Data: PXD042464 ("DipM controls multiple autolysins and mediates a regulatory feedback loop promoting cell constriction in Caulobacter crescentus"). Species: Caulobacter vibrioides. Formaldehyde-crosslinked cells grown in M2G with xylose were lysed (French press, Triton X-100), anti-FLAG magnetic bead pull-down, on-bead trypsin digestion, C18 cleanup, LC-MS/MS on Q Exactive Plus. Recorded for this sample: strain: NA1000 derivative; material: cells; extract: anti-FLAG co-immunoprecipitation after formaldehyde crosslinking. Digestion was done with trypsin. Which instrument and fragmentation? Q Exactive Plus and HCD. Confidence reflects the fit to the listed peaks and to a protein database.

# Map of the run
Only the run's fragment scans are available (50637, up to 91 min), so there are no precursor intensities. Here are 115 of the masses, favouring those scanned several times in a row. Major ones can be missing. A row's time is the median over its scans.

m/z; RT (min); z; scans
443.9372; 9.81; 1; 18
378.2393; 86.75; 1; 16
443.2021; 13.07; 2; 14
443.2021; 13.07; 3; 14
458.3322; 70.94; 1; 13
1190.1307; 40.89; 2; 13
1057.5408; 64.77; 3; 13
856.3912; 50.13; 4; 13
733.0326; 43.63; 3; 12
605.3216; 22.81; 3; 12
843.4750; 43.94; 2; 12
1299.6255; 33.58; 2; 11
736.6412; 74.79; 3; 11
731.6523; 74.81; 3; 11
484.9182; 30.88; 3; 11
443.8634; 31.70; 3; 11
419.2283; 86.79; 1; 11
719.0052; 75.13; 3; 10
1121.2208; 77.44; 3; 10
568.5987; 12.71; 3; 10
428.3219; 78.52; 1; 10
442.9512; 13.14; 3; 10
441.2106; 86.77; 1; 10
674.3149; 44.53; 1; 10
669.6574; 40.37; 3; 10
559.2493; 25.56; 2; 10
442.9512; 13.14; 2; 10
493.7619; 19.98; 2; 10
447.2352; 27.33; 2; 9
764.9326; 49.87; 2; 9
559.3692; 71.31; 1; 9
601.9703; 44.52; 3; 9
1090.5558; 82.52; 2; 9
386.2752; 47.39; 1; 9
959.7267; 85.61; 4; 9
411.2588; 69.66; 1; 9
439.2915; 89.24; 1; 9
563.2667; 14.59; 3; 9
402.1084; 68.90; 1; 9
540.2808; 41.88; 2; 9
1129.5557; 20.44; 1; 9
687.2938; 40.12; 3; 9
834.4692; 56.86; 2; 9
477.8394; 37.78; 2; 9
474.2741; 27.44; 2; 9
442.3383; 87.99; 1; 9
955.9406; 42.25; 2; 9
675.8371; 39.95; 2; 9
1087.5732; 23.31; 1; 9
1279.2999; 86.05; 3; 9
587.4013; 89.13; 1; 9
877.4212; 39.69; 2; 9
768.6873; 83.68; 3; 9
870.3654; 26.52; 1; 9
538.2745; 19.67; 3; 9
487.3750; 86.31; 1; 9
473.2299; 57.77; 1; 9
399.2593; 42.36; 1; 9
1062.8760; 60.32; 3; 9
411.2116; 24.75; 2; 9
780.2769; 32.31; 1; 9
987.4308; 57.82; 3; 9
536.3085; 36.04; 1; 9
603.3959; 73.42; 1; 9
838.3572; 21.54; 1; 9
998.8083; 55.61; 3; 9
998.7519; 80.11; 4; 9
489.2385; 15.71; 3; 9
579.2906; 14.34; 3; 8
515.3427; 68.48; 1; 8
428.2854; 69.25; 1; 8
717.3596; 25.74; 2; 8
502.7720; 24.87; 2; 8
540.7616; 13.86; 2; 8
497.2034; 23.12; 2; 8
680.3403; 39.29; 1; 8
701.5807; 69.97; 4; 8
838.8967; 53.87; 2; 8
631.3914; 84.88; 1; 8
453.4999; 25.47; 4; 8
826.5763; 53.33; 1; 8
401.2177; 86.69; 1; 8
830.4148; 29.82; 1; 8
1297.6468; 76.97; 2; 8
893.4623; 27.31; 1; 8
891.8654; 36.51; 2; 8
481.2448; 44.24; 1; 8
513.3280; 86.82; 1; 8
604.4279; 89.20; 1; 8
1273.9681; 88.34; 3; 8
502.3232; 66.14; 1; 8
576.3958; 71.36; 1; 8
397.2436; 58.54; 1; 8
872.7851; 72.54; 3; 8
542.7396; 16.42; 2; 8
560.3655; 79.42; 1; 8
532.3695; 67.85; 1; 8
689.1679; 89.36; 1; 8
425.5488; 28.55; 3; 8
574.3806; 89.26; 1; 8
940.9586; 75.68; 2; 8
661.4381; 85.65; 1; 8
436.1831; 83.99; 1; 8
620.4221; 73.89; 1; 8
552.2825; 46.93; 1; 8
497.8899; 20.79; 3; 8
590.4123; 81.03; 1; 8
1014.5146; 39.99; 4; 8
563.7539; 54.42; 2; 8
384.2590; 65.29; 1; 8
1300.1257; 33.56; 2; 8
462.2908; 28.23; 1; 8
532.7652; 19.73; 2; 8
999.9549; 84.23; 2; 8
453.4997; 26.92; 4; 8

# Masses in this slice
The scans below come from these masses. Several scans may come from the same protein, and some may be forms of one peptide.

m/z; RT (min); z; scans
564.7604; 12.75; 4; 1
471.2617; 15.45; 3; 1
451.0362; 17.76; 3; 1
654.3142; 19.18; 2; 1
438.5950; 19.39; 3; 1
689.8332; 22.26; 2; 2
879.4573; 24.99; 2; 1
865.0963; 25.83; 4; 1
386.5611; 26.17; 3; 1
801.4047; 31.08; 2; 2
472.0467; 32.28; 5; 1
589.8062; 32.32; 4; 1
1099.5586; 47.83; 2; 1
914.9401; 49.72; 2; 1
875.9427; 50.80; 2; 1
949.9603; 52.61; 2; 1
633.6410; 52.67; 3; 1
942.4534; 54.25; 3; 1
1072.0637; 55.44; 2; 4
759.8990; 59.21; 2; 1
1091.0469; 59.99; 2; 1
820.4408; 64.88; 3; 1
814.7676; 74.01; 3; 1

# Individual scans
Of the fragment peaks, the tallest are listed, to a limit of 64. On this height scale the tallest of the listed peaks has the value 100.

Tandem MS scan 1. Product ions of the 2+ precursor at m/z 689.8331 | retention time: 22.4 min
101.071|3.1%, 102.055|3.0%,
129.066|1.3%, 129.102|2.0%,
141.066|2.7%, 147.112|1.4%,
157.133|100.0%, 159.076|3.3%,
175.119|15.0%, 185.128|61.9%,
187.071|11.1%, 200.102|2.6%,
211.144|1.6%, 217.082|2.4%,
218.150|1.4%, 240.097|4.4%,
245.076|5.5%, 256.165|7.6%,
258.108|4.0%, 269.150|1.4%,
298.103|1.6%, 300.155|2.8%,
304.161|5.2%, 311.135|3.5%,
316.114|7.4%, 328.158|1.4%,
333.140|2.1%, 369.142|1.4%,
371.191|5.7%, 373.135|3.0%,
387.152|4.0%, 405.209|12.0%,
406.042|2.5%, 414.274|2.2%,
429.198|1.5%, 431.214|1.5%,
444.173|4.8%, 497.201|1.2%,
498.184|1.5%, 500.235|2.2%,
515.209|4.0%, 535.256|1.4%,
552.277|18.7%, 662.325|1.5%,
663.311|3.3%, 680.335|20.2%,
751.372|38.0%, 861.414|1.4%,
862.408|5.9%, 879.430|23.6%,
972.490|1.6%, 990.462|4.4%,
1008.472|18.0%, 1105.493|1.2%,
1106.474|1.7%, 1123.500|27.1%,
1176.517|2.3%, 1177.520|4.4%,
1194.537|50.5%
Possible peptides:
#1 AIADEQAQFTER (0.99)
Explained peaks:
157.133 a2
185.128 b2
1194.537 y10
751.372 y6
1123.500 y9
879.430 y7
680.335 y5
552.277 y4
1008.472 y8
175.119 y1
405.209 y3
187.071 int. AD
256.165 b3
316.114 int. ADE
862.408 y7-NH3
371.191 b4
245.076 int. DE
304.161 y2
444.173 int. ADEQ
240.097 int. EQ-H2O
1177.520 y10-NH3
990.462 y8-H2O
258.108 int. EQ
159.076 int. AD-CO
663.311 y5-NH3
101.071 imm. Q
102.055 imm. E
373.135 int. DEQ
300.155 int. IAD
200.102 int. QA
217.082 int. DE-CO
1176.517 y10-H2O
500.235 b5
1106.474 y9-NH3
298.103 int. ADE-H2O
431.214 y7-H2O 2+
662.325 y5-H2O
429.198 int. IADE
861.414 y7-H2O
535.256 y4-NH3
1105.493 y9-H2O

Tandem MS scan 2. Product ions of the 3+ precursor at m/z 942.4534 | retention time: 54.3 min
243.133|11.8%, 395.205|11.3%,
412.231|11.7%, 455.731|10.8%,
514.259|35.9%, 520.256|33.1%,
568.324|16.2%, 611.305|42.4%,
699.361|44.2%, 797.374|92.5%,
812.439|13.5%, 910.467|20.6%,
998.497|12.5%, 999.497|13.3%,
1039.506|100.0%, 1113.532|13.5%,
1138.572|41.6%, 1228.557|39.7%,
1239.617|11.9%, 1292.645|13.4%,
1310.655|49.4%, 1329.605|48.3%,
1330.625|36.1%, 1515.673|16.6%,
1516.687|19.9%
Possible peptides:
#1 REDLPADLEVTAWTDDGEIMGVQHK (0.99)
Explained peaks:
1039.506 b9
797.374 b7
1310.655 b12
1329.605 y12
699.361 y6
611.305 b5
1138.572 b10
1228.557 y11
514.259 b4
520.256 b9 2+
910.467 b8
1516.687 y13 isotope
1515.673 y13
568.324 y5
812.439 y7
1113.532 y10
1292.645 b12-H2O
999.497 y9 isotope
998.497 y9
1239.617 b11
243.133 int. LE
412.231 y3
395.205 y3-NH3
455.731 b8 2+

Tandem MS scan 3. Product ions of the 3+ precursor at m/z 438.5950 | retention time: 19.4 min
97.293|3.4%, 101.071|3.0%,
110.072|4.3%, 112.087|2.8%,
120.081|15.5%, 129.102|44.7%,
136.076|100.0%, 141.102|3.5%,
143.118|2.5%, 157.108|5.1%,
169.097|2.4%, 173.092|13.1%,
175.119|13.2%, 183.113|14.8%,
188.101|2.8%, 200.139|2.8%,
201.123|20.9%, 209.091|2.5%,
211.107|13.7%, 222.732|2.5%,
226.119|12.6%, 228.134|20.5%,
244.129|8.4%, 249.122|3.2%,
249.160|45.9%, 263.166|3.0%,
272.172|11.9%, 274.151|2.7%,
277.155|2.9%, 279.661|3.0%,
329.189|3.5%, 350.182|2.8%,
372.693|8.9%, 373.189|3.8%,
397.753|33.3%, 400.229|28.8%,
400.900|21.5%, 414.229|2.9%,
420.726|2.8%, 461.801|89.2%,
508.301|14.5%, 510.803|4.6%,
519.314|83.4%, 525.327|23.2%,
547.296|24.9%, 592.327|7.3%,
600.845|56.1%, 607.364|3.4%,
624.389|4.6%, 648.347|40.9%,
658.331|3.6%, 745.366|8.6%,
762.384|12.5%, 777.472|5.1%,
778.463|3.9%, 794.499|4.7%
Possible peptides:
#1 LYDKGLVPRPR (0.99)
Explained peaks:
136.076 imm. Y
461.801 y8 2+
519.314 y9 2+
600.845 y10 2+
249.160 a2
397.753 y7 2+
525.327 y4
400.900 y10 3+
508.301 y4-NH3
175.119 y1
272.172 y2
244.129 int. DK
592.327 y10-NH3 2+
777.472 y7-NH3
157.108 y1-H2O
794.499 y7
624.389 y5
510.803 y9-NH3 2+
607.364 y5-NH3
263.166 y4 2+
277.155 b2
112.087 imm. R-NH3

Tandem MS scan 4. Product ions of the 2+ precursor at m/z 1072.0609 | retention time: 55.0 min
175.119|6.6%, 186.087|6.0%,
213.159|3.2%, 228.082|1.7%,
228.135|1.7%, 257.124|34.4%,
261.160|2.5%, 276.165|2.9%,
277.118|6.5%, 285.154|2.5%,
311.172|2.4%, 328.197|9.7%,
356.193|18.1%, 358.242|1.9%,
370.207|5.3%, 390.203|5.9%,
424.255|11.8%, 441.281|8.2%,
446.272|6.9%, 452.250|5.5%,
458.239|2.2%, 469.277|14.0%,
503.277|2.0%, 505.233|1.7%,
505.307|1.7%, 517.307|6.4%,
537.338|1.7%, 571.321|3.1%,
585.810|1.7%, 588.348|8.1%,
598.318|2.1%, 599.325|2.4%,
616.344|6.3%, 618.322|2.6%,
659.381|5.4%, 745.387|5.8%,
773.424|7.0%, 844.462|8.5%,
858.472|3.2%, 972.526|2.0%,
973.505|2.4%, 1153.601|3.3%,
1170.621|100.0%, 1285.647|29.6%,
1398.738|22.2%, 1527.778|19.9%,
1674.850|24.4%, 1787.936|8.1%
Possible peptides:
#1 AGQVLFELDPTQANAAAGITR (0.99)
Explained peaks:
1170.621 y12
257.124 b3
1285.647 y13
1674.850 y16
1398.738 y14
1527.778 y15
356.193 b4
469.277 b5
328.197 a4
844.462 y9
441.281 a5
1787.936 y17
588.348 y6
773.424 y8
446.272 y4
175.119 y1
277.118 int. FE
517.307 y5
616.344 b6
186.087 int. GQ
390.203 int. LFE
745.387 b7
452.250 b5-NH3
659.381 y7
1153.601 b11-H2O
858.472 b8
213.159 int. VL
571.321 y6-NH3
276.165 y2
285.154 int. GQV
261.160 int. LF
599.325 b6-NH3
973.505 b9
972.526 y10
585.810 y12 2+
228.135 int. QV

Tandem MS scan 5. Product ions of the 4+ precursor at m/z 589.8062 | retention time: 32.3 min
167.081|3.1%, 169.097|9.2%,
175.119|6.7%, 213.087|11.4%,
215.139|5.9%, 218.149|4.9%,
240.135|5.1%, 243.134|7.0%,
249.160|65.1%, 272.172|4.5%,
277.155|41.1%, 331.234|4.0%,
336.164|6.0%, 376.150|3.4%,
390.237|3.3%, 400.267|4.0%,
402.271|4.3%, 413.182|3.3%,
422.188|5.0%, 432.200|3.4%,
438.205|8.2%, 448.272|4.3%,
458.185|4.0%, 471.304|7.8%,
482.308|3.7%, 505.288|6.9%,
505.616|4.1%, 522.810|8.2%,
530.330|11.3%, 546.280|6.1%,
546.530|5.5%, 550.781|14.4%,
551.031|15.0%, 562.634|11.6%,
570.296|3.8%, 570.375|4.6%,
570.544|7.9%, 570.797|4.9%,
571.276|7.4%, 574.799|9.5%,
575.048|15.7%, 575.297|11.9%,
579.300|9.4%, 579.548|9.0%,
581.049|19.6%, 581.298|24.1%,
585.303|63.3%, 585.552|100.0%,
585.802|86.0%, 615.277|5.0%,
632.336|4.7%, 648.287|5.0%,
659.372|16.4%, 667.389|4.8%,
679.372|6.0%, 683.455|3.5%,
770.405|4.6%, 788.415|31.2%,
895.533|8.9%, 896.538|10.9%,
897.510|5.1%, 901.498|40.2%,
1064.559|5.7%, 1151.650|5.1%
Possible peptides:
#1 RGGREDGDRPTDAFVWIRPR (0.90)
Explained peaks:
585.552 prec-NH3 4+
585.802 prec-NH3 4+ isotope
585.303 prec-H2O 4+
551.031 y19 4+ isotope
550.781 y19 4+
562.634 y14 3+
522.810 y8 2+
438.205 b12 3+
505.288 y12 3+
175.119 y1
679.372 y11 2+
336.164 b6 2+
648.287 b12-NH3 2+
422.188 b8 2+
272.172 y2
413.182 b8-H2O 2+
Probably mixed in: PAAPDYPSAPDLVAPKR/3 at m/z 588.98, with b2 169.097, b3 240.135, y3 400.267, y4 471.304, y5 570.375, b6 615.277, y6 683.455, y8 895.533

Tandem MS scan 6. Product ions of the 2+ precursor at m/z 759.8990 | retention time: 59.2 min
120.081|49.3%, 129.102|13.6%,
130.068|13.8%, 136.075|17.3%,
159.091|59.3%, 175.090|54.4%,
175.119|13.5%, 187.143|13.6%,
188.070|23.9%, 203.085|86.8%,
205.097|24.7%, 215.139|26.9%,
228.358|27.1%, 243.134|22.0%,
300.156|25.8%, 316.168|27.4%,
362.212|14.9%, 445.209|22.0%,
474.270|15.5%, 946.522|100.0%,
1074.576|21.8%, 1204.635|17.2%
Possible peptides:
#1 MALEGAPFAEIELK (0.90)
Explained peaks:
946.522 y8
203.085 b2
175.090 a2
120.081 imm. F
316.168 b3
215.139 int. LE-CO
300.156 int. LEG
243.134 int. LE
445.209 b4
1074.576 y10
129.102 y1-H2O

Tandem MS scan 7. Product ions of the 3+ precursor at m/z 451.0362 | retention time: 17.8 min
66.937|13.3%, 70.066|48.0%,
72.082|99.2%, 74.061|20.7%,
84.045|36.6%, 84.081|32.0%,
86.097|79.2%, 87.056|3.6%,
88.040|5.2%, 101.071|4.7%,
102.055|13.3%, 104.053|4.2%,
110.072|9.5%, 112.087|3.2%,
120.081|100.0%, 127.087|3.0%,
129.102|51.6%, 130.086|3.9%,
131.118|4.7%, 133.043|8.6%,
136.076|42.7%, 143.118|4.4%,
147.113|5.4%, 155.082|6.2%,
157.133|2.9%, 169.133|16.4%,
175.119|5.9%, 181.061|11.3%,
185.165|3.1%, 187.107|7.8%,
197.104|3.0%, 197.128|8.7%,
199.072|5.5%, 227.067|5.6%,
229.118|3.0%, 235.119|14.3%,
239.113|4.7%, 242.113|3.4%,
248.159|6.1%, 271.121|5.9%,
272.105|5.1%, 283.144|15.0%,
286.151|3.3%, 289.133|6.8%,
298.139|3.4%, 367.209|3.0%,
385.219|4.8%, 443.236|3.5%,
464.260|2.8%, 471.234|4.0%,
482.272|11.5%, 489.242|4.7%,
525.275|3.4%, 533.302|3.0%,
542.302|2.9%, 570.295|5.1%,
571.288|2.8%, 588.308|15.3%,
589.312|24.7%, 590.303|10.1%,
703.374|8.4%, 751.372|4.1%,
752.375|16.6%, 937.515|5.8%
Possible peptides: unassigned

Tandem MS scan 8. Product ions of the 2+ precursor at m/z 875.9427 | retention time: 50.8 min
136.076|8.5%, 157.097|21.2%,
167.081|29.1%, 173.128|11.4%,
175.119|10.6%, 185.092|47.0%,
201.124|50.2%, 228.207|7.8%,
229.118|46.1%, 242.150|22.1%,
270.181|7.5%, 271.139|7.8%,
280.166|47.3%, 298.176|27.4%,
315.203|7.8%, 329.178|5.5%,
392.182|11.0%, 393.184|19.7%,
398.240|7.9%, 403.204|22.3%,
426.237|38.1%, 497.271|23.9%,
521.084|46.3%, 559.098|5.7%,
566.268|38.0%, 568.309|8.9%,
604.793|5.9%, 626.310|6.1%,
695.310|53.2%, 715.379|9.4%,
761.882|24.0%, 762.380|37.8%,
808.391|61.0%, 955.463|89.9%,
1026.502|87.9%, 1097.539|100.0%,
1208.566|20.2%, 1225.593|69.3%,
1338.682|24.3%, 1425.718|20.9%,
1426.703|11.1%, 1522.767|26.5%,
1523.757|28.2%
Possible peptides:
#1 VEPSLQAAFIEYGGNR (0.99)
Explained peaks:
1097.539 y10
955.463 y8
1026.502 y9
1225.593 y11
808.391 y7
695.310 y6
201.124 a2
185.092 int. PS
229.118 b2
426.237 int. PSLQ
566.268 y5
762.380 y14 2+ isotope
167.081 int. PS-H2O
1523.757 y14 isotope
298.176 a3
1522.767 y14
1338.682 y12
761.882 y14 2+
497.271 int. PSLQA
403.204 y4
242.150 int. LQ
157.097 int. PS-CO
1425.718 y13
1208.566 y11-NH3
175.119 y1
568.309 int. PSLQAA
136.076 imm. Y
271.139 int. QAA
604.793 y11-NH3 2+

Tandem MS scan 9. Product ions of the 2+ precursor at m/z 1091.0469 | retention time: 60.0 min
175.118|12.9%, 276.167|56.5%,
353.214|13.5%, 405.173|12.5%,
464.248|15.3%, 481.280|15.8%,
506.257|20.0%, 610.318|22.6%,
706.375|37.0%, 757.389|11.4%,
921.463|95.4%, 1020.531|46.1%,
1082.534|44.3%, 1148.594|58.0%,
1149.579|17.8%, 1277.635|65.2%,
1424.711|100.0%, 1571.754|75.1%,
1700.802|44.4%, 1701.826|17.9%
Possible peptides:
#1 [Gln->pyro-Glu]-QIKQEFFEQVSQSITETR (0.99)
Explained peaks:
1424.711 y12
921.463 y8
1571.754 y13
1277.635 y11
1148.594 y10
276.167 y2
1020.531 y9
1700.802 y14
1082.534 prec-NH3 2+
706.375 y6
610.318 b5
506.257 y4
481.280 b4
464.248 b4-NH3
353.214 b3
175.118 y1
405.173 int. QEF
757.389 b6

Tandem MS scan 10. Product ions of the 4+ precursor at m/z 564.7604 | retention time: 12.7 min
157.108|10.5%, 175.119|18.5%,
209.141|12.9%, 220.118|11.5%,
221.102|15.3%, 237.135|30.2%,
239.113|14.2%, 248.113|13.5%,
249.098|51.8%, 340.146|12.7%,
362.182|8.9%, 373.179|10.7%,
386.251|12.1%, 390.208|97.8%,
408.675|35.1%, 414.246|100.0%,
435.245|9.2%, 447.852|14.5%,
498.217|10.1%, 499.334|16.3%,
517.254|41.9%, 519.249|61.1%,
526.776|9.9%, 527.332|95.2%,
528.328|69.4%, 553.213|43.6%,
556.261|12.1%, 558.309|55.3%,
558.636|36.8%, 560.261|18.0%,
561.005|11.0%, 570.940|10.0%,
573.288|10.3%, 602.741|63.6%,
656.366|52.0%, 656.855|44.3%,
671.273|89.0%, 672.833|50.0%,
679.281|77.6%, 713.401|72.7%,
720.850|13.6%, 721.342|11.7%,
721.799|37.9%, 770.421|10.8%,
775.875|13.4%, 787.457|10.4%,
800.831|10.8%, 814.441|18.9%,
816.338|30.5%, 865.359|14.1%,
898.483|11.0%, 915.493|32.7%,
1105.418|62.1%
Possible peptides:
#1 RTGVLEGTTHVC[Carbamidomethyl]EHC[Carbamidomethyl]EGTGR (0.99)
Explained peaks:
414.246 b4
390.208 y4
527.332 b5
671.273 y11 2+
679.281 y6
713.401 b7
602.741 y10 2+
1105.418 y9
519.249 y5
656.366 b6
553.213 y9 2+
721.799 y12 2+
408.675 y7 2+
915.493 b9
816.338 y7
237.135 int. HV
814.441 b8
175.119 y1
560.261 prec-H2O 4+
499.334 a5
221.102 int. TH-H2O
447.852 y11 3+
239.113 int. TH
865.359 y15 2+
720.850 b13 2+
209.141 int. HV-CO
340.146 y6 2+
386.251 a4
800.831 y14 2+
373.179 y4-NH3
157.108 y1-H2O
526.776 b10 2+

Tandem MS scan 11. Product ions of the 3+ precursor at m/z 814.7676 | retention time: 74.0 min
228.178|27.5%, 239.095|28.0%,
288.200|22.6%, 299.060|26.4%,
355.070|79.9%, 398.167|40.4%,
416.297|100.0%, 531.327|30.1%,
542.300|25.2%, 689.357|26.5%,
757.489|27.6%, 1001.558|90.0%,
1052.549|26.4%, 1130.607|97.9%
Possible peptides:
#1 [Gln->pyro-Glu]-QTQGLKDQLGFIEDELIDLRK (0.90)
Explained peaks:
416.297 y3
1130.607 y9
1001.558 y8
398.167 b4
531.327 y4
757.489 y6
1052.549 b10

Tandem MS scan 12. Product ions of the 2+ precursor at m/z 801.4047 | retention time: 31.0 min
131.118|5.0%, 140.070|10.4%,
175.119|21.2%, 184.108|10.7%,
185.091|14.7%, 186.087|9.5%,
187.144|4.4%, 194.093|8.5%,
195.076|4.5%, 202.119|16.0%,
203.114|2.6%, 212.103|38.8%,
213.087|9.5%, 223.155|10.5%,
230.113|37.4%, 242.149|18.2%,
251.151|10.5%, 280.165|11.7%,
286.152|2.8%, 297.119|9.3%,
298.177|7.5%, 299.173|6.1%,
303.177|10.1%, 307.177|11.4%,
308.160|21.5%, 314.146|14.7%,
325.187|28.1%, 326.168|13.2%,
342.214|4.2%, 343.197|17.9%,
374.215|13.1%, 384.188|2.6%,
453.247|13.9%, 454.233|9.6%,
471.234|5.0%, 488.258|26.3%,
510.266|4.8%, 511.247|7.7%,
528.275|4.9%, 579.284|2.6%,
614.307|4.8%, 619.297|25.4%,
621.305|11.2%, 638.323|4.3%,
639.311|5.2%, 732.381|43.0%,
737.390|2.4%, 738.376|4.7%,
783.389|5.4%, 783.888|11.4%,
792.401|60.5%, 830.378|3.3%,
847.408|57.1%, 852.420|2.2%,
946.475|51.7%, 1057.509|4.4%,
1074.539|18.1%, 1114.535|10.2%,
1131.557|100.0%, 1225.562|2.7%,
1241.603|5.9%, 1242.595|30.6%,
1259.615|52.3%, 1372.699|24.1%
Possible peptides:
#1 QTIQGQVDLMNAQR (0.99)
Explained peaks:
1131.557 y10
792.401 prec-H2O 2+
847.408 y7
1259.615 y11
946.475 y8
732.381 y6
212.103 b2-H2O
230.113 b2
1242.595 y11-NH3
325.187 b3-H2O
488.258 y4
619.297 y5
1372.699 y12
175.119 y1
242.149 int. IQ
1074.539 y9
343.197 b3
202.119 a2
314.146 int. QGQ
453.247 b4-H2O
326.168 b3-NH3
374.215 y3
621.305 y11-H2O 2+
303.177 y2
454.233 b4-NH3
213.087 b2-NH3
186.087 int. QG
511.247 b5-NH3
299.173 int. IQG
1241.603 y11-H2O
639.311 b6-NH3
471.234 y4-NH3
528.275 b5
510.266 b5-H2O
738.376 b7-NH3
1057.509 y9-NH3
638.323 b6-H2O
830.378 y7-NH3
286.152 y2-NH3
852.420 b8-H2O

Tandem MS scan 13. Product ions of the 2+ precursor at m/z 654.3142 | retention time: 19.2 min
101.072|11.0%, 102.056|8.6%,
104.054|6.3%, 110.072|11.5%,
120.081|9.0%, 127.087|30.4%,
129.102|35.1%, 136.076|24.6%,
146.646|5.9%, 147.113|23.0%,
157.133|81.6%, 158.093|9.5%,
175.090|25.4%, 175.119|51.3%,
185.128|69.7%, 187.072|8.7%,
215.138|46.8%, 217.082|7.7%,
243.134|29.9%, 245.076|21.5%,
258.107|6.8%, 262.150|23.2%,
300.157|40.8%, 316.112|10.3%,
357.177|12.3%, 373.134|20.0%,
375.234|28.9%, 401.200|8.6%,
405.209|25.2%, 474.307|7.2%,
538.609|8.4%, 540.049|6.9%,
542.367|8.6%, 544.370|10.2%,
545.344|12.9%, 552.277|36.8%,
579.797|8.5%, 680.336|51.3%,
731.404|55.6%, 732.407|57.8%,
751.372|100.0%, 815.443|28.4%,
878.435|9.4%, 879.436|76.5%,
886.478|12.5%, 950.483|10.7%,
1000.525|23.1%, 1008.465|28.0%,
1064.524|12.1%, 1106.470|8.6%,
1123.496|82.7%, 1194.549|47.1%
Against scan 1, this peptide measures about 71.04 Da lighter. Shared peaks include scan 1's y3, y4, y5, y6, y7, y8, y9 and y10. Shifted by that mass: that scan's b3 to 185.128 (b2 here), b4 to 300.157 (b3 here).
Possible peptides:
#1 IADEQAQFTER (0.99)
Explained peaks:
751.372 y6
1123.496 y9
157.133 a2
879.436 y7
185.128 b2
175.119 y1
680.336 y5
1194.549 y10
300.157 b3
552.277 y4
1008.465 y8
405.209 y3
245.076 int. DE
373.134 int. DEQ
101.072 imm. Q
316.112 int. ADE
158.093 y1-NH3
120.081 imm. F
187.072 int. AD
1106.470 y9-NH3
102.056 imm. E
217.082 int. DE-CO
258.107 int. EQ

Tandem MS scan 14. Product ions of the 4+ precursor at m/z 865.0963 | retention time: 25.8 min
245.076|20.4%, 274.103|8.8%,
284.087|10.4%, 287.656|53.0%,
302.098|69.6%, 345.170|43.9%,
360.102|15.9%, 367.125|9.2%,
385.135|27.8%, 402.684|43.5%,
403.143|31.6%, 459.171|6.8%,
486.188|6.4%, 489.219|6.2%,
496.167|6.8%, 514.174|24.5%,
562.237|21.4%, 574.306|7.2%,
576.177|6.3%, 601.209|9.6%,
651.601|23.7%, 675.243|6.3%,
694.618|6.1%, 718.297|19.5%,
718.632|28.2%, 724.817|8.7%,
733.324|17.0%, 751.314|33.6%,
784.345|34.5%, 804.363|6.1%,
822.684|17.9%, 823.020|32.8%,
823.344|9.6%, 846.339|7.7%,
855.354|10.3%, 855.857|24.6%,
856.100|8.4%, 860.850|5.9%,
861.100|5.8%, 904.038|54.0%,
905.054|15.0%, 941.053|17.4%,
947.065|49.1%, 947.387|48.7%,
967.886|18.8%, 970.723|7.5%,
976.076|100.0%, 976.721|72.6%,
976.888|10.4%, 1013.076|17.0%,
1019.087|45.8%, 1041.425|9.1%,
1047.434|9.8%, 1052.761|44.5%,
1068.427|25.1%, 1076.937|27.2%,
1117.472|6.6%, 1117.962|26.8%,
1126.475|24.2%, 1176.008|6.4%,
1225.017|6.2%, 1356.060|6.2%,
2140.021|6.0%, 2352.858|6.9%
Possible peptides:
#1 DGETESEDEDVVAEGADEDRGEFGDDDEGGRR (0.99)
Explained peaks:
976.076 y27 3+
302.098 b3
904.038 y25 3+
287.656 y5 2+
947.065 y26 3+
1019.087 y28 3+
1052.761 y29 3+
345.170 y6 2+
402.684 y7 2+
784.345 y22 3+
751.314 y21 3+
823.020 y23 3+ isotope
403.143 b4
718.632 y20 3+ isotope
385.135 b4-H2O
1076.937 y20 2+
1117.962 y21-NH3 2+
1068.427 y20-NH3 2+
514.174 b5-H2O
1126.475 y21 2+
651.601 y18 3+
562.237 y10 2+
245.076 int. ED
718.297 y20 3+
967.886 y18-H2O 2+
822.684 y23 3+
733.324 y13 2+
360.102 int. DED
284.087 b3-H2O
976.888 y18 2+
855.354 y15 2+
601.209 b6-H2O
1041.425 y19 2+
274.103 a3
724.817 y13-NH3 2+
846.339 y15-H2O 2+
574.306 y5
459.171 int. DEDV
1117.472 y21-H2O 2+
1176.008 y22 2+
1225.017 y23-NH3 2+
489.219 y13 3+
694.618 y19 3+
804.363 y7
860.850 prec-NH3 4+
861.100 prec-NH3 4+ isotope

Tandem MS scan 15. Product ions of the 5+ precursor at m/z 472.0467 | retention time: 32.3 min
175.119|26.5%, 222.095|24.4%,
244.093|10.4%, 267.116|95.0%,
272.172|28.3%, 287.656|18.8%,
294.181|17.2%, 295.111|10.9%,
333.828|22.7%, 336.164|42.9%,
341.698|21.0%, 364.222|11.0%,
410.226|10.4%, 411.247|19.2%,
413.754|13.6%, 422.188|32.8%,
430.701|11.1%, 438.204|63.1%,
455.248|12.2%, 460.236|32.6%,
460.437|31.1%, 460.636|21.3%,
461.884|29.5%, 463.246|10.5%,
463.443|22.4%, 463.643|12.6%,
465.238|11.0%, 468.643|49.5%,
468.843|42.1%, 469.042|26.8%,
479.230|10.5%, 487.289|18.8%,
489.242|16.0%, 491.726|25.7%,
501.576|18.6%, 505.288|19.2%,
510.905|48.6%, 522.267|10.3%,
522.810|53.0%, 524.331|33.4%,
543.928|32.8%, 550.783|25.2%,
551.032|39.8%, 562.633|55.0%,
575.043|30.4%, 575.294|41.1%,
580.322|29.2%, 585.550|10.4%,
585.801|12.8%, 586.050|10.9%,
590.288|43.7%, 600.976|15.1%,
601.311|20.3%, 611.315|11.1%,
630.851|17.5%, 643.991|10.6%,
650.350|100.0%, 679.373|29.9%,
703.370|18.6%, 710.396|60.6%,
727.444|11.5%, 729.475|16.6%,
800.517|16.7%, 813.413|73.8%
The same neutral mass as scan 5, in a different charge state and at about the same time. Shared peaks include that scan's b8 2+, b12 3+, y1, y2, y8 2+, y11 2+, y12 3+ and y14 3+.
Possible peptides:
#1 RGGREDGDRPTDAFVWIRPR (0.99)
Explained peaks:
438.204 b12 3+
562.633 y14 3+
522.810 y8 2+
468.643 prec-NH3 5+
510.905 b14 3+
590.288 b11-H2O 2+
336.164 b6 2+
468.843 prec-NH3 5+ isotope
524.331 y4-NH3
543.928 b15 3+
422.188 b8 2+
679.373 y11 2+
461.884 b13 3+
580.322 y9 2+
272.172 y2
469.042 prec-NH3 5+ 2nd isotope
175.119 y1
491.726 b9-NH3 2+
333.828 b9 3+
601.311 y15 3+ isotope
411.247 y3-NH3
505.288 y12 3+
487.289 y7 2+
630.851 y10 2+
600.976 y15 3+
413.754 y6 2+
364.222 y5 2+
643.991 y16 3+
410.226 b4-NH3

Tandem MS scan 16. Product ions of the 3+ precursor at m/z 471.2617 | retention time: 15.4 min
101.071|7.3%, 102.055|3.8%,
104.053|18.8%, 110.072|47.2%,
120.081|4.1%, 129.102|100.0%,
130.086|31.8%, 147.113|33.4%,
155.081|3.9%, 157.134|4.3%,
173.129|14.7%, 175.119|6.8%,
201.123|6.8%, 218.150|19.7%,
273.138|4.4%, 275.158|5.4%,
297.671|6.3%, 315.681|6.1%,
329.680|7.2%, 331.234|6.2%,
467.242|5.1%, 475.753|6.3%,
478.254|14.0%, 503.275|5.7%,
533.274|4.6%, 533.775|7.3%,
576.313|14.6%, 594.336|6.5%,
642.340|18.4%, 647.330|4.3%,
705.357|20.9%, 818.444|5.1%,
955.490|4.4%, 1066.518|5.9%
Possible peptides:
#1 KTVQHLEGGMLAK (0.99)
Explained peaks:
129.102 y1-H2O
110.072 imm. H
147.113 y1
130.086 y1-NH3
705.357 y7
218.150 y2
104.053 imm. M
642.340 y12 2+
576.313 y6
478.254 y9 2+
101.071 imm. Q
533.775 y10-NH3 2+
201.123 y2-NH3
594.336 b5
297.671 b5 2+
475.753 b9 2+
331.234 y3
1066.518 y10-NH3
467.242 b9-NH3 2+
818.444 y8
533.274 y10-H2O 2+
955.490 y9
102.055 imm. E

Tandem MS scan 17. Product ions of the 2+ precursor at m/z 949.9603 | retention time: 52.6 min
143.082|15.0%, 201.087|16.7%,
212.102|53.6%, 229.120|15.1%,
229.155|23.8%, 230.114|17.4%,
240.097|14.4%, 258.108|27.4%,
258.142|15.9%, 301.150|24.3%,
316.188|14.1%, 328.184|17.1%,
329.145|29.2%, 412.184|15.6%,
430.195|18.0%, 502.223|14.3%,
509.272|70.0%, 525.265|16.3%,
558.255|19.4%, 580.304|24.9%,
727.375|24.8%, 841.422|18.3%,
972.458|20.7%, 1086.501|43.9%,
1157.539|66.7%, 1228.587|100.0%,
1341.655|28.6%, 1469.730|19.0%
Possible peptides:
#1 ASAAEQLAANMNFASFQK (0.99)
Explained peaks:
1228.587 y11
509.272 y4
1157.539 y10
212.102 b3-H2O
1086.501 y9
329.145 int. AEQ
1341.655 y12
258.108 int. EQ
580.304 y5
727.375 y6
301.150 b4
972.458 y8
558.255 b6
1469.730 y13
841.422 y7
430.195 b5
230.114 b3
201.087 int. AE
258.142 y2-NH3
412.184 b5-H2O
143.082 int. AA
240.097 int. EQ-H2O

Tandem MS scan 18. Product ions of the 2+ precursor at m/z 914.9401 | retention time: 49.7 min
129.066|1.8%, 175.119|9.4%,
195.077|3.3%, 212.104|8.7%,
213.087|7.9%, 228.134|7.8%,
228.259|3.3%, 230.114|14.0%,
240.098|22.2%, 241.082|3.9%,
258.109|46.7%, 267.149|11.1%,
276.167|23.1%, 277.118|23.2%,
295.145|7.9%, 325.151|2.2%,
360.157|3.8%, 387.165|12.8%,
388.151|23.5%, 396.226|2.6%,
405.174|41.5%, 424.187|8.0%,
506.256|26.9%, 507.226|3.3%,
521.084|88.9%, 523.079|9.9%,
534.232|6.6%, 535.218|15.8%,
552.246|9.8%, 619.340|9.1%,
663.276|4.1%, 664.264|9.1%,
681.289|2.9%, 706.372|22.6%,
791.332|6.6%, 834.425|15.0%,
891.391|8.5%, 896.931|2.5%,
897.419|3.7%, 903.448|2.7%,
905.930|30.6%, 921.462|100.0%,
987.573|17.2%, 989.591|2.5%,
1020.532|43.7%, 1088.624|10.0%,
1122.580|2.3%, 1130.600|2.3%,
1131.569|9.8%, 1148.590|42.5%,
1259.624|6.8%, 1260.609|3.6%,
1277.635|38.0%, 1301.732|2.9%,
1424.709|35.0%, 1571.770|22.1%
Against scan 9, the neutral mass is about 352.21 Da lighter. The peaks in common include scan 9's y4, y6, y8, y9, y10, y11, y12 and y13. Moved by the same mass: scan 9's b5 to 258.109 (b2 here), b6 to 405.174 (b3 here).
Possible peptides:
#1 QEFFEQVSQSITETR (0.99)
Explained peaks:
921.462 y8
258.109 b2
1020.532 y9
1148.590 y10
405.174 b3
1277.635 y11
1424.709 y12
905.930 prec-H2O 2+
506.256 y4
388.151 b3-NH3
277.118 int. EF
276.167 y2
706.372 y6
240.098 b2-H2O
1571.770 y13
535.218 b4-NH3
834.425 y7
230.114 a2
387.165 b3-H2O
267.149 int. FF-CO
1131.569 y10-NH3
552.246 b4
175.119 y1
619.340 y5
664.264 b5-NH3
891.391 b7-NH3
424.187 int. EFF
295.145 int. FF
228.134 int. QV
1259.624 y11-H2O
534.232 b4-H2O
791.332 b6-H2O
663.276 b5-H2O
241.082 b2-NH3
1260.609 y11-NH3
681.289 b5
903.448 y8-H2O

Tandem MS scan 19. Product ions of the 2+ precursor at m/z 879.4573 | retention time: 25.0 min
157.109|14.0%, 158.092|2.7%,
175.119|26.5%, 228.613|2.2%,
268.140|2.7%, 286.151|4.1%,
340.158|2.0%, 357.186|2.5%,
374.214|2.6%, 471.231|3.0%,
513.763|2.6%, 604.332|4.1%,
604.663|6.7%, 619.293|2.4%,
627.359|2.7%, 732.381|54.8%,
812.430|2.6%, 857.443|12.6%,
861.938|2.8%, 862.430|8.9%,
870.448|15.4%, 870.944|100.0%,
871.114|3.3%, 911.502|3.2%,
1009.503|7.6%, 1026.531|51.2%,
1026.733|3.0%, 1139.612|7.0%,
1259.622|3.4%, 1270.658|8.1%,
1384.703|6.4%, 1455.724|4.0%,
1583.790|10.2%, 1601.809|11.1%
Compared with scan 12, this peptide measures about 156.11 Da heavier. The peaks in common include scan 12's y1, y3, y5, y6 and y11.
Possible peptides:
#1 RQTIQGQVDLMNAQR (0.99)
Explained peaks:
870.944 prec-NH3 2+
732.381 y6
1026.531 b9
175.119 y1
870.448 prec-H2O 2+
157.109 y1-H2O
1601.809 y14
1583.790 b14
1270.658 b11
1009.503 b9-NH3
1139.612 b10
1384.703 b12
286.151 y2-NH3
1455.724 b13
1259.622 y11
911.502 b8
471.231 y4-NH3
158.092 y1-NH3
268.140 b2-NH3
627.359 b5
812.430 b7
374.214 y3
513.763 b9 2+
357.186 y3-NH3
619.293 y5

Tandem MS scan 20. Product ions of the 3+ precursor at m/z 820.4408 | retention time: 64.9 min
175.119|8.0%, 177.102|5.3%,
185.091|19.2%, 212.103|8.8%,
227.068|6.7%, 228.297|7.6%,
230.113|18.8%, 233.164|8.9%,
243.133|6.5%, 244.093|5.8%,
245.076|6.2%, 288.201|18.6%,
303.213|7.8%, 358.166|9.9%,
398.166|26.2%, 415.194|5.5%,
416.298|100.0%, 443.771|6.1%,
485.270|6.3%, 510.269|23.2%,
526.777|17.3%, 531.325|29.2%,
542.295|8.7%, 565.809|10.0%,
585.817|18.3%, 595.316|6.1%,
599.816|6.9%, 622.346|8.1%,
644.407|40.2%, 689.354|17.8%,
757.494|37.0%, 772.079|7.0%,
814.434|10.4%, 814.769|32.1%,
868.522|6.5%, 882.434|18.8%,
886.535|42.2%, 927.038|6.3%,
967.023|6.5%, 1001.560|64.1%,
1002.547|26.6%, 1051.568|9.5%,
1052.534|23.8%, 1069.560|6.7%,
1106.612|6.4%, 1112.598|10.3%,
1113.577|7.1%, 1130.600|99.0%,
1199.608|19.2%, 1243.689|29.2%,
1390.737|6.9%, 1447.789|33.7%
Relative to scan 11, this peptide measures about 17.02 Da heavier. The peaks in common include scan 11's y3, y4, y6, y8 and y9. Shifted by that mass: scan 11's b4 to 415.194, b10 to 1069.560.
Possible peptides:
#1 QTQGLKDQLGFIEDELIDLRK (0.99)
Explained peaks:
416.298 y3
1130.600 y9
1001.560 y8
886.535 y7
644.407 y5
757.494 y6
1447.789 y12
814.769 prec-NH3 3+
531.325 y4
1243.689 y10
398.166 b4-NH3
1052.534 b10-NH3
510.269 b5-H2O
1199.608 b11-NH3
882.434 b8-NH3
230.113 b2
526.777 b10-NH3 2+
814.434 prec-H2O 3+
1112.598 y9-H2O
565.809 y9 2+
358.166 b3
1051.568 y18 2+
212.103 b2-H2O
622.346 y10 2+
303.213 y2
1113.577 y9-NH3
599.816 b11-H2O 2+
1390.737 y11
1069.560 b10
227.068 int. ED-H2O
868.522 y7-H2O
243.133 int. IE
1106.612 y19-H2O 2+
485.270 int. LKDQ
245.076 int. ED
443.771 y7 2+
244.093 int. DQ
415.194 b4

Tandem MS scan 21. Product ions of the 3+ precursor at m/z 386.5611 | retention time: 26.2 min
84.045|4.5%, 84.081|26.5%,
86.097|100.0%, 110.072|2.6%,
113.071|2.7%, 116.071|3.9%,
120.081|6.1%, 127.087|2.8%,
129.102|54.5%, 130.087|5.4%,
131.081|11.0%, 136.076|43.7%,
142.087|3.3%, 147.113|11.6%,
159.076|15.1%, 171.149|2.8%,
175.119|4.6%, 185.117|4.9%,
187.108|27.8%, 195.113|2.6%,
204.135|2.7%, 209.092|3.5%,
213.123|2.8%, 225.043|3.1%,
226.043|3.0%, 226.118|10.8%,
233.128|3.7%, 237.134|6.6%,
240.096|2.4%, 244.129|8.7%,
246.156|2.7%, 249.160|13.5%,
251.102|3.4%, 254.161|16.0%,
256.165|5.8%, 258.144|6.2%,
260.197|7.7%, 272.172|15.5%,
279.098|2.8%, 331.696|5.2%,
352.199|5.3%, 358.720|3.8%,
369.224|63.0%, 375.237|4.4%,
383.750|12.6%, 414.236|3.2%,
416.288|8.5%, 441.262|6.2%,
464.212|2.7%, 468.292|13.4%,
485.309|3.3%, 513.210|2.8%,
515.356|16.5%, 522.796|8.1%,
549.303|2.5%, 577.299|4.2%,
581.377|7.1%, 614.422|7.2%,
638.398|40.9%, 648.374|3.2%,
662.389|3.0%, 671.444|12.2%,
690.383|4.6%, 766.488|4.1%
Against scan 3, the neutral mass is about 156.10 Da lighter. Moved by the same mass, divided by the ion's charge: scan 3's y2 to 116.071 (y1 here), y4 to 369.224 (y3 here), y4 2+ to 185.117 (y3 2+ here), y5 to 468.292 (y4 here), y7 to 638.398 (y6 here).
Possible peptides:
#1 LYDKGLVPRP (0.99)
Explained peaks:
86.097 imm. L/I
369.224 y3
136.076 imm. Y
638.398 y6
84.081 imm. K-NH3
254.161 y2-H2O
272.172 y2
249.160 a2
468.292 y4
383.750 y7 2+
244.129 int. DK
522.796 y9 2+
581.377 y5
441.262 y8 2+
352.199 y3-NH3
185.117 y3 2+
690.383 b6
375.237 y7-NH3 2+
577.299 b5
766.488 y7
116.071 y1
251.102 int. YD-CO
414.236 int. DKGL
662.389 a6
279.098 int. YD
464.212 int. YDKG
549.303 a5

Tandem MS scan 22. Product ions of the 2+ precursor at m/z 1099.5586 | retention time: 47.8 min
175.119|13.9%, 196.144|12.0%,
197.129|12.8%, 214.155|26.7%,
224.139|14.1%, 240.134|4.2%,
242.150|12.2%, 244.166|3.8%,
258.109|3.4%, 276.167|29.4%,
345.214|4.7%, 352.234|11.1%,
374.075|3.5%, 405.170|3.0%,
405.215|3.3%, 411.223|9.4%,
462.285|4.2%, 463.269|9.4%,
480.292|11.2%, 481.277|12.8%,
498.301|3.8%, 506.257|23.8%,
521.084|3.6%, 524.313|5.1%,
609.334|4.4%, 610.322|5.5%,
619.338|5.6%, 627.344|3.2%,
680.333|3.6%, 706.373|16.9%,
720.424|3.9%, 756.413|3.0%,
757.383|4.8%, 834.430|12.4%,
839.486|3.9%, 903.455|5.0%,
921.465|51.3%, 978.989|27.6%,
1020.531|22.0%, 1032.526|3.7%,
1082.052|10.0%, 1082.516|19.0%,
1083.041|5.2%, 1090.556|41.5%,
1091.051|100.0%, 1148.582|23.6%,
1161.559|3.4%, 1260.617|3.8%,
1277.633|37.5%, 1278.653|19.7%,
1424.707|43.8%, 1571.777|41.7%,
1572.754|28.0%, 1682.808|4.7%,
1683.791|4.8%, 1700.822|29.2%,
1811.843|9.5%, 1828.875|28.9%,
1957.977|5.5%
Relative to scan 9, the neutral mass is about 17.02 Da heavier. Shared peaks include that scan's y2, y4, y6, y9, y10, y12, y13 and y14. Moved by the same mass: scan 9's b4 to 498.301, b5 to 627.344.
Possible peptides:
#1 QIKQEFFEQVSQSITETR (0.99)
Explained peaks:
1091.051 prec-NH3 2+
921.465 b7
1424.707 y12
1571.777 y13
1090.556 prec-H2O 2+
1277.633 b10
276.167 y2
1700.822 y14
1828.875 y15
978.989 y16 2+
214.155 a2
506.257 y4
1148.582 y10
1020.531 y9
706.373 y6
224.139 b2-H2O
175.119 y1
481.277 b4-NH3
834.430 y7
242.150 b2
480.292 b4-H2O
352.234 b3-H2O
1811.843 y15-NH3
619.338 y5
610.322 b5-NH3
903.455 b7-H2O
757.383 b6-NH3
1683.791 y14-NH3
1682.808 y14-H2O
609.334 b5-H2O
498.301 b4
1260.617 b10-NH3
1032.526 b8-H2O
1161.559 b9-NH3
258.109 int. QE
405.215 y3
627.344 b5
756.413 b6-H2O

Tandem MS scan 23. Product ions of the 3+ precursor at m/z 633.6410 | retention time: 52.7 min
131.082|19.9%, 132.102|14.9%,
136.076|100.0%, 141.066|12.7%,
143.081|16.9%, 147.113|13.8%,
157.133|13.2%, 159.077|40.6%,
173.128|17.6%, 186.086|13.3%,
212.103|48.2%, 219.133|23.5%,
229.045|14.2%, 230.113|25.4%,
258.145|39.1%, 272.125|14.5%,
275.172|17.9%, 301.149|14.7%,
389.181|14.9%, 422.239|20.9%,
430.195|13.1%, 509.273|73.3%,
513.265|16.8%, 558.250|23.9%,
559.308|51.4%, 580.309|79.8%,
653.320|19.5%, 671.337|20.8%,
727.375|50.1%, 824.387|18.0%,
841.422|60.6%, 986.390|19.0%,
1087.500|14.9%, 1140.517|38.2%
Same neutral mass as scan 17, at another charge and at about the same time. The peaks in common include that scan's b3, b4, b5, b6, y4, y5, y6 and y7.
Possible peptides:
#1 ASAAEQLAANMNFASFQK (0.99)
Explained peaks:
580.309 y5
509.273 y4
841.422 y7
727.375 y6
212.103 b3-H2O
159.077 b2
258.145 y2-NH3
1140.517 y10-NH3
230.113 b3
558.250 b6
422.239 y3
671.337 b7
131.082 a2
653.320 b7-H2O
824.387 y7-NH3
275.172 y2
143.081 int. AA
301.149 b4
272.125 int. AAE
147.113 y1
186.086 int. AN
430.195 b5
141.066 b2-H2O

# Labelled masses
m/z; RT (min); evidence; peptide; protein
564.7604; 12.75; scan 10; RTGVLEGTTHVC[Carbamidomethyl]EHC[Carbamidomethyl]EGTGR; rne
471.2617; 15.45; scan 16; KTVQHLEGGMLAK; rsaE
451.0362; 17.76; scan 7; unknown; -
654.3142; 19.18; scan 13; IADEQAQFTER; rsaE
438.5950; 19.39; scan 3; LYDKGLVPRPR; rsaE
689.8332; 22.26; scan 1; AIADEQAQFTER; rsaE
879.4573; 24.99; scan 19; RQTIQGQVDLMNAQR; rsaE
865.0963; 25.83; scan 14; DGETESEDEDVVAEGADEDRGEFGDDDEGGRR; rne
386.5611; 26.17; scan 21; LYDKGLVPRP; rsaE
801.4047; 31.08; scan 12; QTIQGQVDLMNAQR; rsaE
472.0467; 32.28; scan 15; RGGREDGDRPTDAFVWIRPR; rne
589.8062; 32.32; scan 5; RGGREDGDRPTDAFVWIRPR; rne
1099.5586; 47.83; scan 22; QIKQEFFEQVSQSITETR; rsaE
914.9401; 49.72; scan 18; QEFFEQVSQSITETR; rsaE
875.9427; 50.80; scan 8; VEPSLQAAFIEYGGNR; rne
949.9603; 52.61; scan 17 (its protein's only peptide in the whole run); ASAAEQLAANMNFASFQK; secY (rests on one peptide)
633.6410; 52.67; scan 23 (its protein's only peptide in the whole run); ASAAEQLAANMNFASFQK; secY (rests on one peptide)
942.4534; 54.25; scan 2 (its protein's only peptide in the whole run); REDLPADLEVTAWTDDGEIMGVQHK; Anthranilate synthase component II/para-aminobenzoate synthase glutamine amidotransferase component II (A0A0H3C7W3) (rests on one peptide)
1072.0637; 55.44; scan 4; AGQVLFELDPTQANAAAGITR; rsaE
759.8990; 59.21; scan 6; MALEGAPFAEIELK; recF
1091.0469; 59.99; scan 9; [Gln->pyro-Glu]-QIKQEFFEQVSQSITETR; rsaE
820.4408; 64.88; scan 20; QTQGLKDQLGFIEDELIDLRK; rsaE
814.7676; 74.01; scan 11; [Gln->pyro-Glu]-QTQGLKDQLGFIEDELIDLRK; rsaE

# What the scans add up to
- Scans 1, 3, 4, 9, 11, 12, 13, 16, 18, 19, 20, 21 and 22: 11 peptides of Membrane fusion protein (MFP) family protein (rsaE, A0A0H3C6E1). These scans cover residues 57-69, 80-100, 141-167, 180-211 and 249-266 of its 436 residues.
- Scans 5, 8, 10, 14 and 15: 4 peptides of Ribonuclease E (rne, A0A0H3CAR6). These scans cover residues 50-65, 450-469, 630-661 and 672-691 of its 898 residues.